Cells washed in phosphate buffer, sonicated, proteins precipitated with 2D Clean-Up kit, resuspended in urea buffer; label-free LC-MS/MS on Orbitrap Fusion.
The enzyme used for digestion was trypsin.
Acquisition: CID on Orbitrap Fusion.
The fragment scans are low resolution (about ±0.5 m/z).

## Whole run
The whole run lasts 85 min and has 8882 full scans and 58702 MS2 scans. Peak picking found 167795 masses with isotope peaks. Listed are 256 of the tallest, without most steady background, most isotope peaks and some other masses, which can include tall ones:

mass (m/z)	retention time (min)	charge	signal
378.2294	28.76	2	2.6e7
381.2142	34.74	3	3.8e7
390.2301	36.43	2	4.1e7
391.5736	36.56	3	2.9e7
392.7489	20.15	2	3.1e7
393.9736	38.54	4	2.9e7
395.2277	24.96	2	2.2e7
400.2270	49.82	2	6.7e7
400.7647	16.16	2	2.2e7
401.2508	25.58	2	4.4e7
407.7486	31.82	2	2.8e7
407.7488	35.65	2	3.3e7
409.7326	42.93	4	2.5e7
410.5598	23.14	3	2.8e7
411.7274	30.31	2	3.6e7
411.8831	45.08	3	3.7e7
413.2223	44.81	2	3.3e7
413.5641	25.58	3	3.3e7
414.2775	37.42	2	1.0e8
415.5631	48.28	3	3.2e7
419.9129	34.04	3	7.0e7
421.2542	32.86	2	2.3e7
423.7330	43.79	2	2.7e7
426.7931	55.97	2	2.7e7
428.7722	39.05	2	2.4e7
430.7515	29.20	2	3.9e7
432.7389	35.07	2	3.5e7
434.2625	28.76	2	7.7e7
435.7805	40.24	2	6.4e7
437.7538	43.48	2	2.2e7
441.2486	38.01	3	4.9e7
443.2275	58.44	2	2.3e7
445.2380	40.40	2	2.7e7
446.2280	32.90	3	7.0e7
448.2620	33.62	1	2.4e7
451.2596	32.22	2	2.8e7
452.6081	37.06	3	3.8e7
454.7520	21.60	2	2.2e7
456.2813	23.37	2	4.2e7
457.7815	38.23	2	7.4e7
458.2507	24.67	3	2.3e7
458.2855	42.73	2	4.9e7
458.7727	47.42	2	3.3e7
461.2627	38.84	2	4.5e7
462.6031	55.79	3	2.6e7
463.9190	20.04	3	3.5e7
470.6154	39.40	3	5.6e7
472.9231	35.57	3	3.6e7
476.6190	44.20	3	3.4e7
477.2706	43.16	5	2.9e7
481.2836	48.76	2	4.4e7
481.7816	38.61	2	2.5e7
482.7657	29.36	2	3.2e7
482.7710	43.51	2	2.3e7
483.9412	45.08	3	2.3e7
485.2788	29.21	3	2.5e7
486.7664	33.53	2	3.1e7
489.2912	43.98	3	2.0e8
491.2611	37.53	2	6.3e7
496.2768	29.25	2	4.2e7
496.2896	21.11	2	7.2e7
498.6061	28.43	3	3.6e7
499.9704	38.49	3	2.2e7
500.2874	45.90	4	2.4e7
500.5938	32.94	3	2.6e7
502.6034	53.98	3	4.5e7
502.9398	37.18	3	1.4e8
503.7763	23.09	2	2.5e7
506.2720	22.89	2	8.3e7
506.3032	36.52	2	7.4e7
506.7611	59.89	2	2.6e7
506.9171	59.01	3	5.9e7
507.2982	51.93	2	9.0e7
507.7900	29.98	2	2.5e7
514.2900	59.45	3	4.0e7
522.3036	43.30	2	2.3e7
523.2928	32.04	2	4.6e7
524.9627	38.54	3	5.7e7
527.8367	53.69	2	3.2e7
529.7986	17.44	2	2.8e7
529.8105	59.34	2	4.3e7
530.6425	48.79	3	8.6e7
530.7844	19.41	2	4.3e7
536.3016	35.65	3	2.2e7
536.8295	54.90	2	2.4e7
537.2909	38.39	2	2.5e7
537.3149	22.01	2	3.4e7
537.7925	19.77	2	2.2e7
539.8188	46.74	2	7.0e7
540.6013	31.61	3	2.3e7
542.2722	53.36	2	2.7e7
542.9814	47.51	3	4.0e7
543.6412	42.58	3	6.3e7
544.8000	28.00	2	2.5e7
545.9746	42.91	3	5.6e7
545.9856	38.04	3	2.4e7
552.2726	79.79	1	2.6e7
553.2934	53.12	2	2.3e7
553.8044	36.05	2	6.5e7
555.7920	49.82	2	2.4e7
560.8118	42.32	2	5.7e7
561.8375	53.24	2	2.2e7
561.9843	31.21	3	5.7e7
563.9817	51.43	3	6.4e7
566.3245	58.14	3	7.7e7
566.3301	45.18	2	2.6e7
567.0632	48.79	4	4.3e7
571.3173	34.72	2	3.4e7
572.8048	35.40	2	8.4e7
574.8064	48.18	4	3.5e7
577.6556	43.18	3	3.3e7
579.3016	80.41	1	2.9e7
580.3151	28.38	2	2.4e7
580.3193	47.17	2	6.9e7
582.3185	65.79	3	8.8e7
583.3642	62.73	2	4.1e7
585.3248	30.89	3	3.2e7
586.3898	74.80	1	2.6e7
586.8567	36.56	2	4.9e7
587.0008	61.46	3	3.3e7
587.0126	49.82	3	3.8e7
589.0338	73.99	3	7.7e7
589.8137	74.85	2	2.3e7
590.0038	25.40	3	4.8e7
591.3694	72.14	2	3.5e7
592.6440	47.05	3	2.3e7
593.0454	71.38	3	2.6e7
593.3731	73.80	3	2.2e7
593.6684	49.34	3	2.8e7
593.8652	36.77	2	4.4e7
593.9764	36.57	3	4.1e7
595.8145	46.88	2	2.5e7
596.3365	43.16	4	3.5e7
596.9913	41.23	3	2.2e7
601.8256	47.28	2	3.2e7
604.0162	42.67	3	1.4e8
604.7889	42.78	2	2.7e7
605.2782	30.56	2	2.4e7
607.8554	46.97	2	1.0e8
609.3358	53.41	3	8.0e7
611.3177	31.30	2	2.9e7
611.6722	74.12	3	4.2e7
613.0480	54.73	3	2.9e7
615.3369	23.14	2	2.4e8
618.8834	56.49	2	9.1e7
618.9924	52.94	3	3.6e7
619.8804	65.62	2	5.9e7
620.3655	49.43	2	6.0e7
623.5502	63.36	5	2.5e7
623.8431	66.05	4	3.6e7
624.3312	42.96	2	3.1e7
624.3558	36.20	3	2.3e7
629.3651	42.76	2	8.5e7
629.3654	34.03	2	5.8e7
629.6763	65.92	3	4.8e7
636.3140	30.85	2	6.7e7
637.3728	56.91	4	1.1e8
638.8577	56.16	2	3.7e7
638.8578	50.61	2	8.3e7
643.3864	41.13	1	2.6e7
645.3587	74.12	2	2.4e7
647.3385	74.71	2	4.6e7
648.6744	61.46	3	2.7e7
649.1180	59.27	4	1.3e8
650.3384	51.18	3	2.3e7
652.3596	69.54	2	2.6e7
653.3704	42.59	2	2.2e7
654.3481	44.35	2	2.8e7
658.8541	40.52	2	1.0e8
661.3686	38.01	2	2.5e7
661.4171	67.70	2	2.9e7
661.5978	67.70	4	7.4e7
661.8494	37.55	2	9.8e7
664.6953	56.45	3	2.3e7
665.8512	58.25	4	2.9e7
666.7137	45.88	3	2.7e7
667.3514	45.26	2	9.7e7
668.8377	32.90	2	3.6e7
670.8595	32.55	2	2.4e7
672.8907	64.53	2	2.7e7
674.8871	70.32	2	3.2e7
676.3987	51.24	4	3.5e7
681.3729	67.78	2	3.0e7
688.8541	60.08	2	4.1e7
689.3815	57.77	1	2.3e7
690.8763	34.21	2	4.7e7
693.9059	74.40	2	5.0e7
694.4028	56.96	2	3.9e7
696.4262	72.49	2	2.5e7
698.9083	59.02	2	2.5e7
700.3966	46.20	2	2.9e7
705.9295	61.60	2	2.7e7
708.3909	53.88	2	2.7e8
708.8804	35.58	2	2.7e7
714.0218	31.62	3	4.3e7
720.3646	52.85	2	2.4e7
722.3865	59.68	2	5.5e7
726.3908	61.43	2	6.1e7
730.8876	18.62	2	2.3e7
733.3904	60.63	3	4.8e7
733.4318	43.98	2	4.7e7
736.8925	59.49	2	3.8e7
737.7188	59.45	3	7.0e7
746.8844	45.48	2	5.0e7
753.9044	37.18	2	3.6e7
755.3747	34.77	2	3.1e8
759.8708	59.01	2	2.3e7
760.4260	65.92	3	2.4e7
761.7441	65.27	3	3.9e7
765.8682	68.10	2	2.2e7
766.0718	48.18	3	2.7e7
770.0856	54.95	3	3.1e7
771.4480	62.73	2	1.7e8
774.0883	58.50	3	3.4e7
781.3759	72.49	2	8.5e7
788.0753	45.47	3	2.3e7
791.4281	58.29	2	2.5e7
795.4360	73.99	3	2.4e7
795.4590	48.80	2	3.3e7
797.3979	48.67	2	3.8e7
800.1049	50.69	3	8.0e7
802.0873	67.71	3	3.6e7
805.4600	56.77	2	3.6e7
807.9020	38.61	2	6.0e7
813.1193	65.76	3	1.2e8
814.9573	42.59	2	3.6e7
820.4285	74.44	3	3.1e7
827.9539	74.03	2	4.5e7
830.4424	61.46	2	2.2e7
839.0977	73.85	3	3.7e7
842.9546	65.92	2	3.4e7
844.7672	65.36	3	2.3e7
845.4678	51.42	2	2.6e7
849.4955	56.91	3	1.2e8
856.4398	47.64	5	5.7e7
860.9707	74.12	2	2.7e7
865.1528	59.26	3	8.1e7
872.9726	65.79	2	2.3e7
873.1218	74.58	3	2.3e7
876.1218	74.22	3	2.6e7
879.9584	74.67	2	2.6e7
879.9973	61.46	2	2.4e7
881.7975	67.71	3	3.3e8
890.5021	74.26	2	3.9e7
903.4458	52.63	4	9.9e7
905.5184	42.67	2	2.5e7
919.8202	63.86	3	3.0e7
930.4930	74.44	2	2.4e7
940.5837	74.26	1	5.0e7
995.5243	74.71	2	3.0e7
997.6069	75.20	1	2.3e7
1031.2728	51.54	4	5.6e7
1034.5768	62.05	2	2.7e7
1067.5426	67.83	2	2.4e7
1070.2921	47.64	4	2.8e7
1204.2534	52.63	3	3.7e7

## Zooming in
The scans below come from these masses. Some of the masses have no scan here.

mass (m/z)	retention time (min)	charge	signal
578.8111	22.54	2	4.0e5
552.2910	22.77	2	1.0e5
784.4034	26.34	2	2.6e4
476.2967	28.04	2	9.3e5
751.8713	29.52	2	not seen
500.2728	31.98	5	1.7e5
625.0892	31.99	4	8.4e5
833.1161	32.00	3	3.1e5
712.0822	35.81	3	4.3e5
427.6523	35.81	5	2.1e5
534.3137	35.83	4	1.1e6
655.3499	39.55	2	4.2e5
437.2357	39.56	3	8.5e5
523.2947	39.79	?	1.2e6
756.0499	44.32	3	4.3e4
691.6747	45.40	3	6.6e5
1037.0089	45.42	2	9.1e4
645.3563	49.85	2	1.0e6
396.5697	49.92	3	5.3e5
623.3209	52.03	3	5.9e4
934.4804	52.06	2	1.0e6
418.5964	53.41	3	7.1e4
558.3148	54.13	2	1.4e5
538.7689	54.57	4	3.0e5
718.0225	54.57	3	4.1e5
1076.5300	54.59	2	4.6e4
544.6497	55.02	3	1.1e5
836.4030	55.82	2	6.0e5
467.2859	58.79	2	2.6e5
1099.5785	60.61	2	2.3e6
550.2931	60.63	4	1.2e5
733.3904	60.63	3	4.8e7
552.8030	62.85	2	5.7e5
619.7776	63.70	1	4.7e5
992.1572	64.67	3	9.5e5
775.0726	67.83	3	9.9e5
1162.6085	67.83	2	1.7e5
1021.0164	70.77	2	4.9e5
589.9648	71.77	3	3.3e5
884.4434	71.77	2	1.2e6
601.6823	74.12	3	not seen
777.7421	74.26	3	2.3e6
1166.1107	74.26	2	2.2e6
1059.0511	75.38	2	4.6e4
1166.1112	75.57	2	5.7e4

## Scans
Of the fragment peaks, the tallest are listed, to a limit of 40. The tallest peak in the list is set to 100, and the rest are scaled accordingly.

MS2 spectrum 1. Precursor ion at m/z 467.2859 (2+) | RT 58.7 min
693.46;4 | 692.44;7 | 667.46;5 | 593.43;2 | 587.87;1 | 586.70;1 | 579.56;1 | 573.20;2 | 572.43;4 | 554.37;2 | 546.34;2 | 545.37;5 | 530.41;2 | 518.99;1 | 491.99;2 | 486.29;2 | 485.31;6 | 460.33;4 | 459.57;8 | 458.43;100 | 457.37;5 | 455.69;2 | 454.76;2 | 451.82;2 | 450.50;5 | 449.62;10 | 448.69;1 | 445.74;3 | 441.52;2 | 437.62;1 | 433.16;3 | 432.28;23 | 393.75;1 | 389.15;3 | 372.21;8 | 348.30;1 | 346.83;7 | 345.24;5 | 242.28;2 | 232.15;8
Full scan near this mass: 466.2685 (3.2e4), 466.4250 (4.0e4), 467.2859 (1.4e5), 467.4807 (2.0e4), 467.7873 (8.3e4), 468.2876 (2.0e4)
Call: QLFLSIGR
Probability: 0.99
Lower-ranked matches: none close
Peaks accounted for: 458.43 precursor-H2O(2+) | 432.28 y4 | 372.21 b3-NH3 | 232.15 y2 | 346.83 y6(2+) | 692.44 y6 | 485.31 b4-NH3 | 545.37 y5 | 345.24 y3 | 693.46 y6 iso1 | 433.16 y4 iso1 | 389.15 b3 | 486.29 b4-NH3 iso1 | 546.34 y5 iso1

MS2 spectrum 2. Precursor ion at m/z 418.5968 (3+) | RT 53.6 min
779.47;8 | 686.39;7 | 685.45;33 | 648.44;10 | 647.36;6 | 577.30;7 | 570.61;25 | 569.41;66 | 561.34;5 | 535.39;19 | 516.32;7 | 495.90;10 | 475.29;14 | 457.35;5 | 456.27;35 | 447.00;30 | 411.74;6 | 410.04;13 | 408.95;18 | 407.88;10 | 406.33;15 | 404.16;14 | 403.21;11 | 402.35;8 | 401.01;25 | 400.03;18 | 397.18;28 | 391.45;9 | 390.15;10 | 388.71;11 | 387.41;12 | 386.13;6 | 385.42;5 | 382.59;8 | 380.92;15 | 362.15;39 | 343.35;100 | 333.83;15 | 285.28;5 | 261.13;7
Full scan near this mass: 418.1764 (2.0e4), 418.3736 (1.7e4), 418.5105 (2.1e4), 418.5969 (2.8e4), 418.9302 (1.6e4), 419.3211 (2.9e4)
Call: RIDALPLLGTGK
Probability: 0.99
Lower-ranked matches: none close
Peaks accounted for: 343.35 y7(2+) | 569.41 b5 | 362.15 y4 | 456.27 b4 | 685.45 y7 | 447.00 b8(2+) | 400.03 y8(2+) | 333.83 b6(2+) | 475.29 y5 | 390.15 b7(2+) | 648.44 b6-H2O | 779.47 b7 | 686.39 y7 iso1 | 385.42 b3 | 285.28 b5(2+)

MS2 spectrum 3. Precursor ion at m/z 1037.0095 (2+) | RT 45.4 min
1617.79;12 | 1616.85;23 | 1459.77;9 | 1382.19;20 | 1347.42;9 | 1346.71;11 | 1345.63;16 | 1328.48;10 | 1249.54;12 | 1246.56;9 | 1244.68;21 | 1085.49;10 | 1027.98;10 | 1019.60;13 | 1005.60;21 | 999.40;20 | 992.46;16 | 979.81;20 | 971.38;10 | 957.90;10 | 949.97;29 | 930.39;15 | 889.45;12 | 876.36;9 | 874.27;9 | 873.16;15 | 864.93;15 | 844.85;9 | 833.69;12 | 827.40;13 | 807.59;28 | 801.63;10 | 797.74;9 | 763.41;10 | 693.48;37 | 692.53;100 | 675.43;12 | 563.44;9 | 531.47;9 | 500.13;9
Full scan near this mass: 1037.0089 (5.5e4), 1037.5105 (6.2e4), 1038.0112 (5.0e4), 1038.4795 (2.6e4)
Call: TNIGAGTITC[+57.0215]NYDGANKFR
Probability: 0.99
Lower-ranked matches: none close
Peaks accounted for: 692.53 y6 | 693.48 y6 iso1 | 807.59 y7 | 1616.85 y14 | 1244.68 y10 | 1345.63 y11 | 873.16 y16(2+) | 1617.79 y14 iso1 | 675.43 y6-NH3 | 1346.71 y11 iso1 | 1027.98 precursor-H2O(2+)

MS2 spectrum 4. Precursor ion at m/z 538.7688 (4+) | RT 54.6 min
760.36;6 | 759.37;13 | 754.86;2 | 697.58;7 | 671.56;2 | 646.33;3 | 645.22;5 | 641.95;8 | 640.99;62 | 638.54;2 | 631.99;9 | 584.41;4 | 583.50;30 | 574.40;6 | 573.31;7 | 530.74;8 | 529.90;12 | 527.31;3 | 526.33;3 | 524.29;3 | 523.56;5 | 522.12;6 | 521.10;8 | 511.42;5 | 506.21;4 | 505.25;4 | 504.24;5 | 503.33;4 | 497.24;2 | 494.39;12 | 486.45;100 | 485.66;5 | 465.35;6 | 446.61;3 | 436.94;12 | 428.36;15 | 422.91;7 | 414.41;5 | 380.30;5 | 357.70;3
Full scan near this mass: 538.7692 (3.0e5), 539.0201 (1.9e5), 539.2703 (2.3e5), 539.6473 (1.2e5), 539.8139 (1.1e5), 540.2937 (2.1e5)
Call: C[+57.0215]HYLANIDGSEFRELTAR
Probability: 0.90
Lower-ranked matches: none close
Peaks accounted for: 640.99 y11(2+) | 583.50 y10(2+) | 759.37 b6 | 436.94 b7(2+) | 494.39 b8(2+) | 631.99 y11-H2O(2+) | 760.36 b6 iso1 | 645.22 b5

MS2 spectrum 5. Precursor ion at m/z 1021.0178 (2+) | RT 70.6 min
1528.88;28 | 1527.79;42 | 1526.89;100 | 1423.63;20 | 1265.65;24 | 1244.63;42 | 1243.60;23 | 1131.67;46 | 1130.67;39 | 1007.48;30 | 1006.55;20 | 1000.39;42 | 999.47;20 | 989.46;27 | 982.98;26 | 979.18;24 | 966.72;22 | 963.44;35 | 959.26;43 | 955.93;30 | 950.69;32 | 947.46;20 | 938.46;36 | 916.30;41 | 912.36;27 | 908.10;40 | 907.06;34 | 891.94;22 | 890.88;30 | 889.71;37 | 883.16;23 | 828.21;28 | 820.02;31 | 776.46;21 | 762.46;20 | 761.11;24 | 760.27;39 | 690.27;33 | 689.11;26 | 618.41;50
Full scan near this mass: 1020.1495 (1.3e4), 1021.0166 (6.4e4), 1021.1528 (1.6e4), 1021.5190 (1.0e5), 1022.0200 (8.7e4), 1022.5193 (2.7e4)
Call: EAGEQPWLIGSIAAGEGAER
Probability: 0.90
Lower-ranked matches: none close
Peaks accounted for: 1526.89 y15 | 618.41 y6 | 1527.79 y15 iso1 | 1130.67 y12 | 760.27 y8 | 1007.48 b9-NH3 | 828.21 y16(2+) | 689.11 y7 | 761.11 y8 iso1 | 1243.60 y13 | 1006.55 b9-H2O | 999.47 y11-H2O | 1423.63 b14

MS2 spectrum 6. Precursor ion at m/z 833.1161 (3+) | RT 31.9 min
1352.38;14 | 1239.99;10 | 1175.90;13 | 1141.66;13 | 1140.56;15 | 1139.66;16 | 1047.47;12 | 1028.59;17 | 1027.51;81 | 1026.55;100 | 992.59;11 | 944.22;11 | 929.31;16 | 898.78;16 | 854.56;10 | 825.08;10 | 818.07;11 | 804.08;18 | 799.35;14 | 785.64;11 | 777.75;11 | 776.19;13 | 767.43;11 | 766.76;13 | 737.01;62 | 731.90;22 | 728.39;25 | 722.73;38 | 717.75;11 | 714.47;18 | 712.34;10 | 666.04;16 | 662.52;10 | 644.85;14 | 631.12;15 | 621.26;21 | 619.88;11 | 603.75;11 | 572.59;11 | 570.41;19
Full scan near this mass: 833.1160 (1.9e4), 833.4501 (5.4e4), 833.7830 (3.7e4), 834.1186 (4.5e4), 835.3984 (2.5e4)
Call: RSEEETKTAGGIVLPGSAAEKPNR
Probability: 0.90
Lower-ranked matches: none close
Peaks accounted for: 1026.55 y10 | 1027.51 y10 iso1 | 621.26 b12-H2O(2+) | 570.41 y11(2+) | 714.47 y6 | 1139.66 y11 | 929.31 y9 | 631.12 b5 | 1047.47 b21-H2O(2+) | 767.43 y7-H2O | 992.59 b20(2+) | 619.88 y12(2+)

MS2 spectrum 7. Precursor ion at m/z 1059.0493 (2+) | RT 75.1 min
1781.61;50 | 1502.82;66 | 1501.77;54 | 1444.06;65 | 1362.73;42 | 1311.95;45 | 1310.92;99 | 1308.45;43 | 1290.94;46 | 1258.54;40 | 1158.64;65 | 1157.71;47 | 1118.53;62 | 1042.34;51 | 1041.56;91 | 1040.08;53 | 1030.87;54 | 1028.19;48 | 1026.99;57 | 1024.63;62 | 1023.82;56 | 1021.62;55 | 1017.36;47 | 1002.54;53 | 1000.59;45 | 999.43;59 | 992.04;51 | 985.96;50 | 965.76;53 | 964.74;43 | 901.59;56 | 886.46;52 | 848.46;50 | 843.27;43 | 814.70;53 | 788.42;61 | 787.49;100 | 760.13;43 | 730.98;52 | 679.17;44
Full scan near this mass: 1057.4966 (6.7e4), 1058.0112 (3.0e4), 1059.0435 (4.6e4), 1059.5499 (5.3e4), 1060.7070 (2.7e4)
Call: DGDSIQDTQSALVLEDLIGK
Probability: 0.85
Lower-ranked matches: none close
Peaks accounted for: 787.49 y7 | 1118.53 b11 | 788.42 y7 iso1 | 999.43 y9 | 1501.77 y14 | 886.46 y8 | 1157.71 y11 | 1000.59 y9 iso1

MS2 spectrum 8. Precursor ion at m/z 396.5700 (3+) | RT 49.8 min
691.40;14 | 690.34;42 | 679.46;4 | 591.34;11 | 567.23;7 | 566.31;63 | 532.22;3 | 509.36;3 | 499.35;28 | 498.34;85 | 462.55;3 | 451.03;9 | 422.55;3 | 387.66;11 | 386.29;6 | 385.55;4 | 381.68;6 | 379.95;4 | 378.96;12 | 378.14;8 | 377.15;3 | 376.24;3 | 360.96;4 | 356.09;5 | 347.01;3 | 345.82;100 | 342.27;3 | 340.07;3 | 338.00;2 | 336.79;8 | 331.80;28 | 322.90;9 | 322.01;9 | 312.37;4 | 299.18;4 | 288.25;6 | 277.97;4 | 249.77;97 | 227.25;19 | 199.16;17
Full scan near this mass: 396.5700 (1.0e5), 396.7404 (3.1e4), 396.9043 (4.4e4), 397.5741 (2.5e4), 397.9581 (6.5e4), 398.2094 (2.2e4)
Call: GKEFEVPLIR
Probability: 0.75
Lower-ranked matches: none close
Peaks accounted for: 345.82 b6(2+) | 249.77 y4(2+) | 498.34 y4 | 566.31 y9(2+) | 690.34 b6 | 499.35 y4 iso1 | 691.40 b6 iso1 | 591.34 b5 | 451.03 b8(2+) | 336.79 b6-H2O(2+) | 288.25 y2 | 299.18 y5(2+)

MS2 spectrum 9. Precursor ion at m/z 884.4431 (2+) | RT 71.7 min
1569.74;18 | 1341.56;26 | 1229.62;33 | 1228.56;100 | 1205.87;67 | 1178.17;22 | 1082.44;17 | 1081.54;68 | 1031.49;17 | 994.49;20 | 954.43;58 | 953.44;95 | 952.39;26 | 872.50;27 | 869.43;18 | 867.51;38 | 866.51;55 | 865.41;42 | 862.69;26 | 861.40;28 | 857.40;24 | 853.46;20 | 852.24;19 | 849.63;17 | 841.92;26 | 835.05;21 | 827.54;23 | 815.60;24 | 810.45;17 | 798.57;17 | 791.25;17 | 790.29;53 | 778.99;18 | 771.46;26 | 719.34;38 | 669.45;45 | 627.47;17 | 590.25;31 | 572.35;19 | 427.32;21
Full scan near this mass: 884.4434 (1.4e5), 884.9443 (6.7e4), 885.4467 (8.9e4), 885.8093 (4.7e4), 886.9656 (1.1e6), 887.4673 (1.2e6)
Call: TPDLLFQYAEQAESR
Probability: 0.99
Lower-ranked matches: none close
Peaks accounted for: 1228.56 y10 | 953.44 y8 | 1081.54 y9 | 954.43 y8 iso1 | 790.29 y7 | 669.45 b6-H2O | 719.34 y6 | 1229.62 y10 iso1 | 590.25 y5 | 1341.56 y11 | 815.60 b7 | 427.32 b4 | 572.35 y5-H2O | 1569.74 y13 | 791.25 y7 iso1 | 1031.49 b9-H2O | 1082.44 y9 iso1

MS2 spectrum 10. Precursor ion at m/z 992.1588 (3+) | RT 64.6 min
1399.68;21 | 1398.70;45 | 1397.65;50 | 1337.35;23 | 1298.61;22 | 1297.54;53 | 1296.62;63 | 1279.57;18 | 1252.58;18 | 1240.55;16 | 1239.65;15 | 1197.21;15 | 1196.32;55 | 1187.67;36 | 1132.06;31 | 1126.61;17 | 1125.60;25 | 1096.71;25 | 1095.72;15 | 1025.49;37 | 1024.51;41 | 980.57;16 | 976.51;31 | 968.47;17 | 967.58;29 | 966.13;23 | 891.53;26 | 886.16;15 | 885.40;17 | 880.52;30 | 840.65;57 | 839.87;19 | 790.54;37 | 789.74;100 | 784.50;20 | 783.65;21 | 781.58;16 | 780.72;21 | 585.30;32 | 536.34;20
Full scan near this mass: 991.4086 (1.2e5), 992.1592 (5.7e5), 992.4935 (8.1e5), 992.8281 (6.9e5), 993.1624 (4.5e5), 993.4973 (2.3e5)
Call: STDPAIQAYVHVDPAIGNTGSGDTAFVDR
Probability: 0.90
Lower-ranked matches: none close
Peaks accounted for: 789.74 y16(2+) | 1296.62 y13 | 1297.54 y13 iso1 | 1397.65 b13 | 1398.70 b13 iso1 | 1024.51 y10 | 585.30 b6 | 880.52 y8 | 967.58 y9 | 891.53 y26(3+) | 1125.60 y11 | 783.65 b15(2+) | 536.34 y4 | 839.87 b16(2+) | 1279.57 y13-NH3 | 1252.58 y24(2+) | 1126.61 y11 iso1 | 968.47 y9 iso1 | 1239.65 y12

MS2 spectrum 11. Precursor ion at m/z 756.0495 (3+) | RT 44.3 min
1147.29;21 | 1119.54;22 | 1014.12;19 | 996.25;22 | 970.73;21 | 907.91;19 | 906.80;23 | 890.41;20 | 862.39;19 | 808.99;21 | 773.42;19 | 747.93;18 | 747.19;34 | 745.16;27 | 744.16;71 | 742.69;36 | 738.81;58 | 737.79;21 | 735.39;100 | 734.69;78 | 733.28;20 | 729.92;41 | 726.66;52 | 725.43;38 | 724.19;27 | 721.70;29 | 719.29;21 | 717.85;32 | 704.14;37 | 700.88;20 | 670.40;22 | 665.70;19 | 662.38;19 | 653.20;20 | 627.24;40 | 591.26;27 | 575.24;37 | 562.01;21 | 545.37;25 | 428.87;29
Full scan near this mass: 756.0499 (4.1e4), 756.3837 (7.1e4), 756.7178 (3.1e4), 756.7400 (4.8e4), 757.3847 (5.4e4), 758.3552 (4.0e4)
Call: INVKGDFNDDIDAGM[+15.9949]KAGIEK
Probability: 0.90
Lower-ranked matches: none close
Peaks accounted for: 627.24 b6 | 575.24 y11(2+) | 747.19 y14(2+) | 906.80 y17(2+) | 996.25 b19(2+) | 970.73 y18(2+) | 737.79 b14(2+) or y14-H2O(2+)

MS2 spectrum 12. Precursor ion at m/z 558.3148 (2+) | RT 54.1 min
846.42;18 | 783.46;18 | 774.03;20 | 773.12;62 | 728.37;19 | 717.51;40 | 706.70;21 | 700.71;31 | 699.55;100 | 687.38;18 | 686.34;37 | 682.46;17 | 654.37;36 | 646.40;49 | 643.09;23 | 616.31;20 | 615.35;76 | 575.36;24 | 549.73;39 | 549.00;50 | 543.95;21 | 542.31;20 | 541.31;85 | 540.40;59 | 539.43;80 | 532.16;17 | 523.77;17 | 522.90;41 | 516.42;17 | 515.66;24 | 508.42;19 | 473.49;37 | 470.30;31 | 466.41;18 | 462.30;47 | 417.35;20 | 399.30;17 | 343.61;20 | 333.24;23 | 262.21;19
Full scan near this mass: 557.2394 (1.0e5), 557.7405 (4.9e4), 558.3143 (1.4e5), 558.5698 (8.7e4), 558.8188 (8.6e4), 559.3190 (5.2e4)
Call: GIVEAAIEASR
Probability: 0.99
Lower-ranked matches: none close
Peaks accounted for: 541.31 b6 | 549.00 precursor-H2O(2+) | 646.40 y6 | 462.30 y4 | 717.51 y7 | 473.49 y9(2+) | 654.37 b7 | 470.30 b5 | 575.36 y5 | 333.24 y3 | 542.31 b6 iso1 | 262.21 y2 | 783.46 b8 | 846.42 y8 | 399.30 b4

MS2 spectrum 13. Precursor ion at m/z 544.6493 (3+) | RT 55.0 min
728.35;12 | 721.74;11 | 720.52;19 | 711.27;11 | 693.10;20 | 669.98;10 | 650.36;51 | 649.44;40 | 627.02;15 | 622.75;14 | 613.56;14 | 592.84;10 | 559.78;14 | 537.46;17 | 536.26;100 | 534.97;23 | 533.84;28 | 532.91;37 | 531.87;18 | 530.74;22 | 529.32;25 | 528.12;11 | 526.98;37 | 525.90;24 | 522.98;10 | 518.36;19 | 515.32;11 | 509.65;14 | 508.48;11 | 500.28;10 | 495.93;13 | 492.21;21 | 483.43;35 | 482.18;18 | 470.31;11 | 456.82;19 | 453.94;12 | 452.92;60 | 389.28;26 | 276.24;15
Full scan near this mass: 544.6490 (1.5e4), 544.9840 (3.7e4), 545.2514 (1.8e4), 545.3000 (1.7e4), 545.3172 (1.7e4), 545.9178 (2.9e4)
Call: GLKEVSNPSAIFLTR
Probability: 0.99
Lower-ranked matches: none close
Peaks accounted for: 536.26 y4 | 452.92 y8(2+) | 649.44 y5 | 483.43 b10-H2O(2+) | 389.28 y3 | 492.21 b10(2+) | 456.82 b9(2+) | 720.52 y6 | 518.36 y4-H2O | 276.24 y2 | 728.35 b7

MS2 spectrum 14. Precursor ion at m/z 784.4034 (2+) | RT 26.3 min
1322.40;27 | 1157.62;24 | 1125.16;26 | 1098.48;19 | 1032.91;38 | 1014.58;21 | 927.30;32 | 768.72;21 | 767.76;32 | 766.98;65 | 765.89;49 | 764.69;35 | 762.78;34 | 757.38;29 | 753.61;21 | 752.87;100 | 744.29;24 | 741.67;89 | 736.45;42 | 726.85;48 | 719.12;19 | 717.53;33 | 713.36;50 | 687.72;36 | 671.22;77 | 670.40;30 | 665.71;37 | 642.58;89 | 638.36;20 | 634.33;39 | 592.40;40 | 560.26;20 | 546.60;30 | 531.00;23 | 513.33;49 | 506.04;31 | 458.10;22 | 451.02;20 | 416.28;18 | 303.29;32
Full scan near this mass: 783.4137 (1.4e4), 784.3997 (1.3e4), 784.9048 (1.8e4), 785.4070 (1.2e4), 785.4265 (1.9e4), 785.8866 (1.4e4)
Call: GYQTSQM[+15.9949]DKPIVGK
Probability: 0.65
Lower-ranked matches: none close
Peaks accounted for: 513.33 y5 | 927.30 b8 | 303.29 y3 | 1014.58 y9-NH3 | 560.26 y10(2+) | 416.28 y4

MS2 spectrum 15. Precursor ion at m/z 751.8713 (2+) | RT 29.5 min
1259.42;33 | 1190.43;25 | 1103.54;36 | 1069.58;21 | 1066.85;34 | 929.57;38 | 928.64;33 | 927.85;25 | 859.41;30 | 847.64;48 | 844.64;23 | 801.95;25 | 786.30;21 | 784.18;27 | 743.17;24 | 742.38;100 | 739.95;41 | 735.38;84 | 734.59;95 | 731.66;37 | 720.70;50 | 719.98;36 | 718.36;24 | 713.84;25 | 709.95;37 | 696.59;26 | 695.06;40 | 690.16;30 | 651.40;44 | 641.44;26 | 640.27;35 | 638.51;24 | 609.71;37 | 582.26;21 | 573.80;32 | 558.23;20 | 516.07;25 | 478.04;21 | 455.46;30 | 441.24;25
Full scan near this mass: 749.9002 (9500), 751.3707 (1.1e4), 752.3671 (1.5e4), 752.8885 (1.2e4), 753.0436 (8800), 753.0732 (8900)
Call: no reliable match

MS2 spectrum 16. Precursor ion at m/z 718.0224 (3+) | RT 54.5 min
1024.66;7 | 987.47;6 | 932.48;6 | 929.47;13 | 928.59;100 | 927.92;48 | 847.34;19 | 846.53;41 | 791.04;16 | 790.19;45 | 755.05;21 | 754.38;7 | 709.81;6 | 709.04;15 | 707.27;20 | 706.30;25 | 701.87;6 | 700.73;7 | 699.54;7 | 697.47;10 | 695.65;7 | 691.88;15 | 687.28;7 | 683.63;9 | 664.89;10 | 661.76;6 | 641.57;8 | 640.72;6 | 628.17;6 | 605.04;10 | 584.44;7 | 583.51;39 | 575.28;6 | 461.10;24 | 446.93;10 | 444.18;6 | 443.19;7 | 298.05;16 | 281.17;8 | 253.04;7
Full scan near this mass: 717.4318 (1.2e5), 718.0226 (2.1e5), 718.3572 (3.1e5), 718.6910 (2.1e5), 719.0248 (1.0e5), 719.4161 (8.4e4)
Call: C[+57.0215]HYLANIDGSEFRELTAR
Probability: 0.99
Lower-ranked matches: none close
Peaks accounted for: 927.92 y16(2+) | 790.19 y14(2+) | 846.53 y15(2+) | 583.51 y10(2+) | 461.10 b3 | 298.05 b2 | 664.89 y17(3+) | 697.47 y12(2+) | 446.93 y7(2+) | 754.38 y13(2+) | 987.47 b8 | 640.72 y11(2+)

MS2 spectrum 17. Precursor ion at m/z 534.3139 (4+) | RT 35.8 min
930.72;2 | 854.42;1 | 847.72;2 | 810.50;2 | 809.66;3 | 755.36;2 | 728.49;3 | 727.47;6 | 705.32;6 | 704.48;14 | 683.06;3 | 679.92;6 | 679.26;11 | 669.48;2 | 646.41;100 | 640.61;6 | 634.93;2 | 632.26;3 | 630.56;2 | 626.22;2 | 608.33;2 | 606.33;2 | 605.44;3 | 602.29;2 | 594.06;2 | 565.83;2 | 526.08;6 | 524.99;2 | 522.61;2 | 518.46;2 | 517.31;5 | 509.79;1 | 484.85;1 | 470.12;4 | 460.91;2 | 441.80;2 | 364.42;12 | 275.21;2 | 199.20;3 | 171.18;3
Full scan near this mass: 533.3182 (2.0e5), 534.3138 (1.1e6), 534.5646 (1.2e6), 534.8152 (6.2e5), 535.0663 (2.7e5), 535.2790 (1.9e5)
Call: VVNQELHKGAPYAPLLEKK
Probability: 0.99
Lower-ranked matches: none close
Peaks accounted for: 646.41 y17(3+) | 704.48 b13(2+) | 364.42 y6(2+) | 679.26 y18(3+) | 727.47 y6 | 517.31 y4 | 171.18 a2 | 809.66 b15(2+) | 728.49 y6 iso1 | 199.20 b2 | 847.72 y15(2+) | 518.46 y4 iso1

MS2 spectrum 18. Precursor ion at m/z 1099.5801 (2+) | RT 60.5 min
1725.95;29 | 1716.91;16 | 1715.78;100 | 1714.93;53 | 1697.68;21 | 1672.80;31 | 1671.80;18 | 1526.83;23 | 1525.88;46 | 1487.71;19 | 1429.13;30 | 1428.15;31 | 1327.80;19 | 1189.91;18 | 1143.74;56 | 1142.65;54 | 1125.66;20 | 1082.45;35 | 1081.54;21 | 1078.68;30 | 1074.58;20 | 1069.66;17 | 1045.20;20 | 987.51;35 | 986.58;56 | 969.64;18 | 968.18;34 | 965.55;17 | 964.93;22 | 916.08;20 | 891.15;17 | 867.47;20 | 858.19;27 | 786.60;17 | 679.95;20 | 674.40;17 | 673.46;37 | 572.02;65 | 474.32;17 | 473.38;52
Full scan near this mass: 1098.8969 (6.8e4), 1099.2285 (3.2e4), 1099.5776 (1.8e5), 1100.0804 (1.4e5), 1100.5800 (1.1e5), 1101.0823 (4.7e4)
Call: GVNPVPFETDRIAEAELNAR
Probability: 0.90
Lower-ranked matches: none close
Peaks accounted for: 572.02 y10(2+) | 986.58 y9 | 1142.65 y10 | 1714.93 y15-NH3 | 473.38 y4 | 1525.88 b14 | 673.46 y6 | 987.51 y9 iso1 | 1725.95 b16 | 1526.83 b14 iso1 | 964.93 y17(2+) | 916.08 y16(2+) | 1125.66 y10-NH3 | 679.95 y12(2+) | 1487.71 y13 | 969.64 y9-NH3 | 674.40 y6 iso1 | 474.32 y4 iso1

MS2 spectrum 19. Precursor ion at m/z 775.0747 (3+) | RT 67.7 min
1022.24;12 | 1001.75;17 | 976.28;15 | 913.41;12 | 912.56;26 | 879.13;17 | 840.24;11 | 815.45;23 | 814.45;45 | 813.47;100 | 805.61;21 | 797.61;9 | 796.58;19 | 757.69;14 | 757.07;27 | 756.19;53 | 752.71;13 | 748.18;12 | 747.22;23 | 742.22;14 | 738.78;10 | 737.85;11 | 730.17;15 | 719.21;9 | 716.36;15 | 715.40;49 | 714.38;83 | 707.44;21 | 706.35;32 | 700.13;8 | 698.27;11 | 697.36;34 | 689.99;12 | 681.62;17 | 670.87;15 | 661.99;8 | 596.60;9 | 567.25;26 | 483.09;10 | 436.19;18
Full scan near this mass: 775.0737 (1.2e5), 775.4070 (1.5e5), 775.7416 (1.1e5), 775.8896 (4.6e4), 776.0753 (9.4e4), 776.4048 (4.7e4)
Call: ATSIGAPVKVEDGDAVVFMNFR
Probability: 0.90
Lower-ranked matches: none close
Peaks accounted for: 813.47 y6 | 714.38 y5 | 756.19 b16(2+) | 715.40 y5 iso1 | 814.45 y6 iso1 | 697.36 b8 | 706.35 b15(2+) | 567.25 y4 | 912.56 y7 | 805.61 b17(2+) | 796.58 b17-H2O(2+) | 436.19 y3 | 1001.75 b20(2+) | 879.13 b18(2+) | 670.87 b14(2+) | 976.28 y18(2+) | 913.41 y7 iso1 | 698.27 b8 iso1 | 661.99 b14-H2O(2+)

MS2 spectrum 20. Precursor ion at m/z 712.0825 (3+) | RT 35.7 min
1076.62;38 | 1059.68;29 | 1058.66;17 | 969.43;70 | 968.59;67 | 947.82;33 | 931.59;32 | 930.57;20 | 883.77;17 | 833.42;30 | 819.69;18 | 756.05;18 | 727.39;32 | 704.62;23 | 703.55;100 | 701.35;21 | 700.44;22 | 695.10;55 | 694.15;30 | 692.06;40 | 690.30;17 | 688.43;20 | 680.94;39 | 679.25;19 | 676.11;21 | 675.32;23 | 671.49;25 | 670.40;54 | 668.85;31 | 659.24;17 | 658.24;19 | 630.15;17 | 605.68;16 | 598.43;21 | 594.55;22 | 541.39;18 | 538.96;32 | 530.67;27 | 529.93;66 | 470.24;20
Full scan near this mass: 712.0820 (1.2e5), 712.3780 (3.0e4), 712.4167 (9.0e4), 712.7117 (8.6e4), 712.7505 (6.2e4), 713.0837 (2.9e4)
Call: VVNQELHKGAPYAPLLEKK
Probability: 0.90
Lower-ranked matches: none close
Peaks accounted for: 968.59 y17(2+) | 529.93 y9(2+) | 1076.62 b10 | 538.96 b10(2+) | 727.39 y6 | 668.85 b12(2+) | 470.24 b13(3+) | 930.57 b17(2+) or b8-H2O | 658.24 y12(2+) | 679.25 y18(3+) | 1058.66 y9

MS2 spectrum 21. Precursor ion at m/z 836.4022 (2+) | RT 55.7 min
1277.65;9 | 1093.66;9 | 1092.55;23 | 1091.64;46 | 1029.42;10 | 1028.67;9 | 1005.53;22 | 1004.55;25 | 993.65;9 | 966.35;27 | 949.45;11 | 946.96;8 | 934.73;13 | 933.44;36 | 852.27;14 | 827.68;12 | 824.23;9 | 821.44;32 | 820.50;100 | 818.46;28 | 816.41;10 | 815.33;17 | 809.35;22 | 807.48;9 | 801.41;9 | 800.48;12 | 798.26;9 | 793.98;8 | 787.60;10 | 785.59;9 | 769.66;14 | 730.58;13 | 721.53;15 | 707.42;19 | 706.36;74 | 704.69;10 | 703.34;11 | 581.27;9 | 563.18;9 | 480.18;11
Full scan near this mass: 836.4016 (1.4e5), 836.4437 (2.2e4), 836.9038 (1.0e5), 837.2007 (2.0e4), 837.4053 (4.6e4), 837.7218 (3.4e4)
Call: YGSSWSAINPEYAAR
Probability: 0.99
Lower-ranked matches: none close
Peaks accounted for: 820.50 y7 | 706.36 y6 | 1091.64 y10 | 933.44 y8 | 821.44 y7 iso1 | 966.35 b9 | 1004.55 y9 | 1092.55 y10 iso1 | 707.42 y6 iso1 | 852.27 b8 | 827.68 precursor-H2O(2+) | 480.18 y4 | 949.45 b9-NH3 | 563.18 b5-H2O | 581.27 b5 | 1277.65 y11

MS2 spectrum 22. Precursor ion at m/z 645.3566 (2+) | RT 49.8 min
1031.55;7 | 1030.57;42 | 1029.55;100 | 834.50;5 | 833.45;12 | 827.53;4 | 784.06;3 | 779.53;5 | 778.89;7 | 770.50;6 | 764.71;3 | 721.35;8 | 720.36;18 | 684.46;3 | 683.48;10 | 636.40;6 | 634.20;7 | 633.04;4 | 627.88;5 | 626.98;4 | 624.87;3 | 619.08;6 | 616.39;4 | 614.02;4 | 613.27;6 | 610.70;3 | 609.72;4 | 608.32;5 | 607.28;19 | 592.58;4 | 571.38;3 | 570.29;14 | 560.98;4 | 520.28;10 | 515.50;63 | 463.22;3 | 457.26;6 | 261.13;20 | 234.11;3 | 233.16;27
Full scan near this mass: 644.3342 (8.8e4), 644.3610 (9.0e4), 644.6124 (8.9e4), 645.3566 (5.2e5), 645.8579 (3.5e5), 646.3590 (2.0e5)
Call: M[+15.9949]IPVILSGGSGSR
Probability: 0.99
Lower-ranked matches: none close
Peaks accounted for: 1029.55 y11 | 515.50 y11(2+) | 1030.57 y11 iso1 | 233.16 a2 | 261.13 b2 | 607.28 y7 | 720.36 y8 | 570.29 b5 | 833.45 y9 | 683.48 b6 | 520.28 y6 | 721.35 y8 iso1 | 636.40 precursor-H2O(2+) | 457.26 b4 | 770.50 b7 | 608.32 y7 iso1 | 834.50 y9 iso1 | 827.53 b8 | 571.38 b5 iso1 | 463.22 y5 | 684.46 b6 iso1

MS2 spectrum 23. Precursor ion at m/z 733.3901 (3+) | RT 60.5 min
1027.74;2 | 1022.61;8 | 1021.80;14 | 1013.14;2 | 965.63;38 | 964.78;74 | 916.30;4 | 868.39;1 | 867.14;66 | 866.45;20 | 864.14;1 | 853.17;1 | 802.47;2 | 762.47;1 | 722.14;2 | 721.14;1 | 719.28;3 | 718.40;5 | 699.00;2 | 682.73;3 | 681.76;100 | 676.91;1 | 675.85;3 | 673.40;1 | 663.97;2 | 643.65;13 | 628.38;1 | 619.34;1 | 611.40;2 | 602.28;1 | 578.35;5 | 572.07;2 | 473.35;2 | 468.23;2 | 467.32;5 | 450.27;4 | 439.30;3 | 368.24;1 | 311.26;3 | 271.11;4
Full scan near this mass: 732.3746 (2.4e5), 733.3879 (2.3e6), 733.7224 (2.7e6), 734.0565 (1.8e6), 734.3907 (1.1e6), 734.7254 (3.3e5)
Call: GVNPVPFETDRIAEAELNAR
Probability: 0.90
Lower-ranked matches: none close
Peaks accounted for: 681.76 y18(3+) | 964.78 y17(2+) | 866.45 y15(2+) | 1021.80 y18(2+) | 643.65 y17(3+) | 578.35 y15(3+) | 467.32 b5 | 916.30 y16(2+) | 450.27 b5-NH3 | 271.11 b3 | 439.30 a5 | 468.23 b5 iso1

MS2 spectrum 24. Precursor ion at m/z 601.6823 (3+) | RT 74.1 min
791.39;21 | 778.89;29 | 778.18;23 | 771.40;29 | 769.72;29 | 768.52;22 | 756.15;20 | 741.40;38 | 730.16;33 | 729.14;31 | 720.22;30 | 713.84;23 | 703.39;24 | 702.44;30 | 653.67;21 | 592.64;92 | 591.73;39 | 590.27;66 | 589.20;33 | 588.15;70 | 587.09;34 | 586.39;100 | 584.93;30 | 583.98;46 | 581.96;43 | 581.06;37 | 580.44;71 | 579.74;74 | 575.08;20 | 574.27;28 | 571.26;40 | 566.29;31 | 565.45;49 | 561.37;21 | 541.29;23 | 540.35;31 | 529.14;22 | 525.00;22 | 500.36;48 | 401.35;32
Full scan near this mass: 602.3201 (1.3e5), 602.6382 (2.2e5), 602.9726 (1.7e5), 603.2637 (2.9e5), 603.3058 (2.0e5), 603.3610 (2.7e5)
Call: M[+15.9949]VVTLIKPIAMEDGLR selected as M+1
Probability: 0.30
Lower-ranked matches: none close
Peaks accounted for: 565.45 y10(2+) | 401.35 b7(2+) | 729.14 y13(2+) | 778.89 y14(2+) | 791.39 y7

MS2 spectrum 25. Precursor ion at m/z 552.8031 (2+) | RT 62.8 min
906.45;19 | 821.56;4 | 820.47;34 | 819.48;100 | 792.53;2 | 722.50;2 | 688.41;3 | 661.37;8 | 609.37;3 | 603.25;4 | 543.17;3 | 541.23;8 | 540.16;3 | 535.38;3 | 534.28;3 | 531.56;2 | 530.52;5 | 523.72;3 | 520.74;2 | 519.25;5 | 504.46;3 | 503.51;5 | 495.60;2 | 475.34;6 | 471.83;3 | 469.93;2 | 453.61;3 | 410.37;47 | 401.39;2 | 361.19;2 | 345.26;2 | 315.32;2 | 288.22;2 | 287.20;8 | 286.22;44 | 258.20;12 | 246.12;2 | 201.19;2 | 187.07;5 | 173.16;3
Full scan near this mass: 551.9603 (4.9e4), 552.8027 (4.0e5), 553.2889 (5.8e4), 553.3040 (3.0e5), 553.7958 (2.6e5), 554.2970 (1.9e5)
Call: VWPIFTGER
Probability: 0.99
Lower-ranked matches: none close
Peaks accounted for: 819.48 y7 | 410.37 y7(2+) | 286.22 b2 | 820.47 y7 iso1 | 258.20 a2 | 503.51 y8(2+) | 609.37 y5 | 722.50 y6 | 361.19 y3

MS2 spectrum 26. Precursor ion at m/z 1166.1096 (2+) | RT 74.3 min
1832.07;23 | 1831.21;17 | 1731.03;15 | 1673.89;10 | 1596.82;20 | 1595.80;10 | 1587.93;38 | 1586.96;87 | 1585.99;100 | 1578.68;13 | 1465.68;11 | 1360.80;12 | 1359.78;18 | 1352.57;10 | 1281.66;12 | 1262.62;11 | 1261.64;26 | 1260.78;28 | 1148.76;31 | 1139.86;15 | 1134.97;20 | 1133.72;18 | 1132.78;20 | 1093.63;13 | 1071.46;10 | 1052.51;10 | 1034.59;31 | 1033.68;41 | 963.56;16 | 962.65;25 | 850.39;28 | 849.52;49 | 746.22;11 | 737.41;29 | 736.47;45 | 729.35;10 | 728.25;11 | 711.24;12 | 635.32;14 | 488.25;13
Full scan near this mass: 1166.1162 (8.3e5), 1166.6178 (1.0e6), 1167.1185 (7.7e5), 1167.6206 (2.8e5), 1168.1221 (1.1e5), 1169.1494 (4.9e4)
Call: QAEGDTGSPEVQVALLTFNINK
Probability: 0.99
Lower-ranked matches: none close
Peaks accounted for: 1585.99 y14 | 1586.96 y14 iso1 | 849.52 y7 | 736.47 y6 | 1033.68 y9 | 1034.59 y9 iso1 | 850.39 y7 iso1 | 1260.78 y11 | 1261.64 y11 iso1 | 962.65 y8 | 1832.07 y17 iso1 | 1132.78 y10 | 1133.72 y10 iso1 | 1359.78 y12 | 1831.21 y17 | 963.56 y8 iso1 | 635.32 y5 | 488.25 y4 | 1281.66 b13-NH3 | 1360.80 y12 iso1 | 728.25 b8-H2O | 746.22 b8 | 1465.68 b15-NH3 | 1071.46 b11 | 1595.80 b16 | 1352.57 b14-NH3

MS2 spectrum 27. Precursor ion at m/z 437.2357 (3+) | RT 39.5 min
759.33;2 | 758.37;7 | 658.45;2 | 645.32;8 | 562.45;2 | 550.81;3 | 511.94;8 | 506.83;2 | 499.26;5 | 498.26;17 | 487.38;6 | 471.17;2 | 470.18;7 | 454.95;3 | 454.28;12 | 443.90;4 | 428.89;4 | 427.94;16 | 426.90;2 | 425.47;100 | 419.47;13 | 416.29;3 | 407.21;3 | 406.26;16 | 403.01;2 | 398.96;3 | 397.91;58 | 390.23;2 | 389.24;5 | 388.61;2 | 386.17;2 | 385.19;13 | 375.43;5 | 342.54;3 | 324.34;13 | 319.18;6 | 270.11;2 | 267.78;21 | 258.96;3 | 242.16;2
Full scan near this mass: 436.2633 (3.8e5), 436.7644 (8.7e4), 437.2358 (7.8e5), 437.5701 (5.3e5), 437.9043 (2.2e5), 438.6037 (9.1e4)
Call: EGTDLFLKSGSR
Probability: 0.99
Lower-ranked matches: none close
Peaks accounted for: 397.91 y7(2+) | 267.78 y5(2+) | 498.26 b5-H2O | 406.26 y4 | 324.34 y6(2+) | 385.19 b4-H2O | 454.28 y8(2+) | 511.94 y9(2+) | 645.32 b6-H2O | 758.37 b7-H2O | 319.18 y3 | 499.26 b5-H2O iso1 | 407.21 y4 iso1 | 403.01 b4 | 759.33 b7-H2O iso1 | 386.17 b4-H2O iso1

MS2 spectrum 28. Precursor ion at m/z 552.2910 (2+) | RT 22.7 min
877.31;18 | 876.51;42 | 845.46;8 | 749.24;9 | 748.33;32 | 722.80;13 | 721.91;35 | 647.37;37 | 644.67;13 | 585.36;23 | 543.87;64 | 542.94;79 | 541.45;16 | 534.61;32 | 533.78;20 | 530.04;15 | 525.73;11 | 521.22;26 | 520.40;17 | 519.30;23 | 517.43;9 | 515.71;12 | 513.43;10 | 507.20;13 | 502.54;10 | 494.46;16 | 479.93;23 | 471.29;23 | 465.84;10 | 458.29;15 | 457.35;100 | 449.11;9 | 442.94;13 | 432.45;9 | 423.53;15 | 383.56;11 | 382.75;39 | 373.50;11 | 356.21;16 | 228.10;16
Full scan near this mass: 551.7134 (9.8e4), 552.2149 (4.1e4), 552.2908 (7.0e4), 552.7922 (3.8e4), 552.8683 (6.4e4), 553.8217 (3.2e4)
Call: VQQYQPGQR
Probability: 0.99
Lower-ranked matches: none close
Peaks accounted for: 457.35 y4 | 542.94 precursor-H2O(2+) | 876.51 y7 | 647.37 b5 | 748.33 y6 | 519.30 b4 | 585.36 y5 | 877.31 y7 iso1 | 228.10 b2 | 356.21 b3 | 458.29 y4 iso1 | 749.24 y6 iso1

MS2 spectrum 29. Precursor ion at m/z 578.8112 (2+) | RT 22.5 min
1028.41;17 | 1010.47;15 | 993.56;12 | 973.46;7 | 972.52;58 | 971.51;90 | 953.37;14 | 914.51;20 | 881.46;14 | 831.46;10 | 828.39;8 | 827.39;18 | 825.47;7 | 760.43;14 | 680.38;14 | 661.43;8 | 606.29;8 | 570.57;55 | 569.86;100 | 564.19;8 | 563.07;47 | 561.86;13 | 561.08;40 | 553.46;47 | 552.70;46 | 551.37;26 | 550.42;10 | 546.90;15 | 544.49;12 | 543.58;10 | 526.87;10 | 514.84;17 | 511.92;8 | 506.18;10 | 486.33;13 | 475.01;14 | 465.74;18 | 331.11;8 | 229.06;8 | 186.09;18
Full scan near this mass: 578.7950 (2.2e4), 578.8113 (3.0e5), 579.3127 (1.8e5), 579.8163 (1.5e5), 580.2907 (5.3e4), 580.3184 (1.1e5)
Call: GKGSFEFKEK
Probability: 0.99
Lower-ranked matches: none close
Peaks accounted for: 569.86 precursor-H2O(2+) | 971.51 y8 | 972.52 y8 iso1 | 551.37 y4 | 914.51 y7 | 827.39 y6 | 186.09 b2 | 1010.47 b9 | 881.46 b8 | 680.38 y5 | 486.33 y8(2+) | 993.56 b9-NH3 | 550.42 y9(2+) | 606.29 b6 | 828.39 y6 iso1

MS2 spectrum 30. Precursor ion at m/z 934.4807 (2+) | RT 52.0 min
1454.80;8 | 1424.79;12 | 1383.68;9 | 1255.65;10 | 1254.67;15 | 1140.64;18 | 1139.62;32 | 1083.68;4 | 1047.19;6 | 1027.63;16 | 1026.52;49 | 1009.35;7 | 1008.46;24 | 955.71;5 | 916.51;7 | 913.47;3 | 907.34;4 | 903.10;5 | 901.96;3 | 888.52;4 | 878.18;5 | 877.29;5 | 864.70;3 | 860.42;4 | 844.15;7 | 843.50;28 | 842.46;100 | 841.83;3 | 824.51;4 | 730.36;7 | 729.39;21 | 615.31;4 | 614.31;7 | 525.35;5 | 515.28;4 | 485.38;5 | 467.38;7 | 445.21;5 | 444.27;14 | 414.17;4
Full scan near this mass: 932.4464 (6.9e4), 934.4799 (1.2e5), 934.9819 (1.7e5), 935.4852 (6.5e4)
Call: AASALAEDPSIPDDAPVTK
Probability: 0.90
Lower-ranked matches: none close
Peaks accounted for: 842.46 y8 | 1026.52 b11 | 1139.62 y11 | 843.50 y8 iso1 | 1008.46 b11-H2O | 729.39 b8 | 1140.64 y11 iso1 | 1027.63 b11 iso1 | 1254.67 y12 | 444.27 y4 | 1424.79 b15 | 1255.65 y12 iso1 | 1383.68 y13 | 1454.80 y14 | 467.38 b6-H2O | 730.36 b8 iso1 | 1009.35 b11-H2O iso1 | 614.31 b7 | 485.38 b6 | 445.21 y4 iso1 | 824.51 y8-H2O | 414.17 b5 | 515.28 y5 | 913.47 b10

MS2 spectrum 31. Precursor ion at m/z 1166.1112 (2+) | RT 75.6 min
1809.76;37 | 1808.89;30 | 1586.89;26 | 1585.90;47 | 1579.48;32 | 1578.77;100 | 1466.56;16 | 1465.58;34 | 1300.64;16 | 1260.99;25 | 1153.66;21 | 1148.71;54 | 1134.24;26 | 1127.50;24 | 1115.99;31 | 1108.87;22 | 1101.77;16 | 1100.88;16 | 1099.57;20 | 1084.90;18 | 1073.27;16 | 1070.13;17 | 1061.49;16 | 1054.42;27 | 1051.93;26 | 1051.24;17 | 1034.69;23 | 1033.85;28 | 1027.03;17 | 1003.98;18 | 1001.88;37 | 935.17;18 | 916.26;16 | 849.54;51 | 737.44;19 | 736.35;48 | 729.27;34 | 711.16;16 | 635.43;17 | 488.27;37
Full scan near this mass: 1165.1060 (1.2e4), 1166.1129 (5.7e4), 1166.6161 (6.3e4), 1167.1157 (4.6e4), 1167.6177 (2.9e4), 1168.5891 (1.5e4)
Same precursor as scan 26. The peaks in common include that scan's y4, y5, y6, y7, y9, y11 and y14.
Call: QAEGDTGSPEVQVALLTFNINK
Probability: 0.90
Lower-ranked matches: none close
Peaks accounted for: 1578.77 b16-NH3 | 849.54 y7 | 736.35 y6 | 1585.90 y14 | 1001.88 y19(2+) | 488.27 y4 | 729.27 b8-NH3 | 1033.85 y9 | 1054.42 b11-NH3 | 1586.89 y14 iso1 | 1260.99 y11 | 1034.69 y9 iso1 | 737.44 y6 iso1 | 635.43 y5 | 916.26 y17(2+)

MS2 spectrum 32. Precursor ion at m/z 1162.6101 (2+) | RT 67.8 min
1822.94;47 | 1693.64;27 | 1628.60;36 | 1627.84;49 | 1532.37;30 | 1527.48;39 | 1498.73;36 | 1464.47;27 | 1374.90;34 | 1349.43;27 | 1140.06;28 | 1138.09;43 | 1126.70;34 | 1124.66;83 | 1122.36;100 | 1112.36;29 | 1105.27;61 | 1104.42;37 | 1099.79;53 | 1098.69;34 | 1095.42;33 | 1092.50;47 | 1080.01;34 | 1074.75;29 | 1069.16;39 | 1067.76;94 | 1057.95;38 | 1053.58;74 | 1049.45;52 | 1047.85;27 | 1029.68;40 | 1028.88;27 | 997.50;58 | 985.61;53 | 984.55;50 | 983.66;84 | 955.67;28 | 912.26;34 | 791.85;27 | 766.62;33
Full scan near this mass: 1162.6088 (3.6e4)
Call: ATSIGAPVKVEDGDAVVFMNFR selected as M+1
Probability: 0.80
Lower-ranked matches: none close
Peaks accounted for: 983.66 y8 | 1053.58 b11 | 984.55 y8 iso1 | 1822.94 y16 | 1498.73 y13 | 1126.70 y21(2+) | 912.26 y16(2+) | 1098.69 y9

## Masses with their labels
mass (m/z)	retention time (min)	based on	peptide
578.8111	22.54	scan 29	GKGSFEFKEK
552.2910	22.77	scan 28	VQQYQPGQR
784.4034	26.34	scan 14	GYQTSQM[+15.9949]DKPIVGK (uncertain)
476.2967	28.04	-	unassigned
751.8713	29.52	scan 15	unassigned
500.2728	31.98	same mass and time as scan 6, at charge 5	RSEEETKTAGGIVLPGSAAEKPNR
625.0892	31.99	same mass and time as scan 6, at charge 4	RSEEETKTAGGIVLPGSAAEKPNR
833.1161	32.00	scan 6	RSEEETKTAGGIVLPGSAAEKPNR
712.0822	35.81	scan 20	VVNQELHKGAPYAPLLEKK
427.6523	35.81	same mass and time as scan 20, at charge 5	VVNQELHKGAPYAPLLEKK
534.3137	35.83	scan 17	VVNQELHKGAPYAPLLEKK
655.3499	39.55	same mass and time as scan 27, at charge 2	EGTDLFLKSGSR
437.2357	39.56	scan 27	EGTDLFLKSGSR
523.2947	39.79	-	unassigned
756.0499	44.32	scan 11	INVKGDFNDDIDAGM[+15.9949]KAGIEK
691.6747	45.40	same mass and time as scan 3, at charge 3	TNIGAGTITC[+57.0215]NYDGANKFR
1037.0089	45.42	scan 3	TNIGAGTITC[+57.0215]NYDGANKFR
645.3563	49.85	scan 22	M[+15.9949]IPVILSGGSGSR
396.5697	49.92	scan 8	GKEFEVPLIR (uncertain)
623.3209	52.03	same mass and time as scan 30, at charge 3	AASALAEDPSIPDDAPVTK
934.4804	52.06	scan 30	AASALAEDPSIPDDAPVTK
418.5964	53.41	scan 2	RIDALPLLGTGK
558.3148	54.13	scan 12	GIVEAAIEASR
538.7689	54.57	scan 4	C[+57.0215]HYLANIDGSEFRELTAR
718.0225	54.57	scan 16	C[+57.0215]HYLANIDGSEFRELTAR
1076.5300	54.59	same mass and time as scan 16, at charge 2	C[+57.0215]HYLANIDGSEFRELTAR
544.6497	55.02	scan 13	GLKEVSNPSAIFLTR
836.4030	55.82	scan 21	YGSSWSAINPEYAAR
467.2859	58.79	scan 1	QLFLSIGR
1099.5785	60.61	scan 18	GVNPVPFETDRIAEAELNAR
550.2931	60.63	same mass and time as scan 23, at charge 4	GVNPVPFETDRIAEAELNAR
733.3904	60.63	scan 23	GVNPVPFETDRIAEAELNAR
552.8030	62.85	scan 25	VWPIFTGER
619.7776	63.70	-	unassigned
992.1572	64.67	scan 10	STDPAIQAYVHVDPAIGNTGSGDTAFVDR
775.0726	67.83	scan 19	ATSIGAPVKVEDGDAVVFMNFR
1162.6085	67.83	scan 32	ATSIGAPVKVEDGDAVVFMNFR selected as M+1 (uncertain)
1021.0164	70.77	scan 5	EAGEQPWLIGSIAAGEGAER
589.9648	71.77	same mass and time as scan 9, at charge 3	TPDLLFQYAEQAESR
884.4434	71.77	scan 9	TPDLLFQYAEQAESR
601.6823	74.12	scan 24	M[+15.9949]VVTLIKPIAMEDGLR selected as M+1 (only a guess)
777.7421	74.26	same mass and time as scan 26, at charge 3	QAEGDTGSPEVQVALLTFNINK
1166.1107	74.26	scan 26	QAEGDTGSPEVQVALLTFNINK
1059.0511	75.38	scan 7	DGDSIQDTQSALVLEDLIGK
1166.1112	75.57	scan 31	QAEGDTGSPEVQVALLTFNINK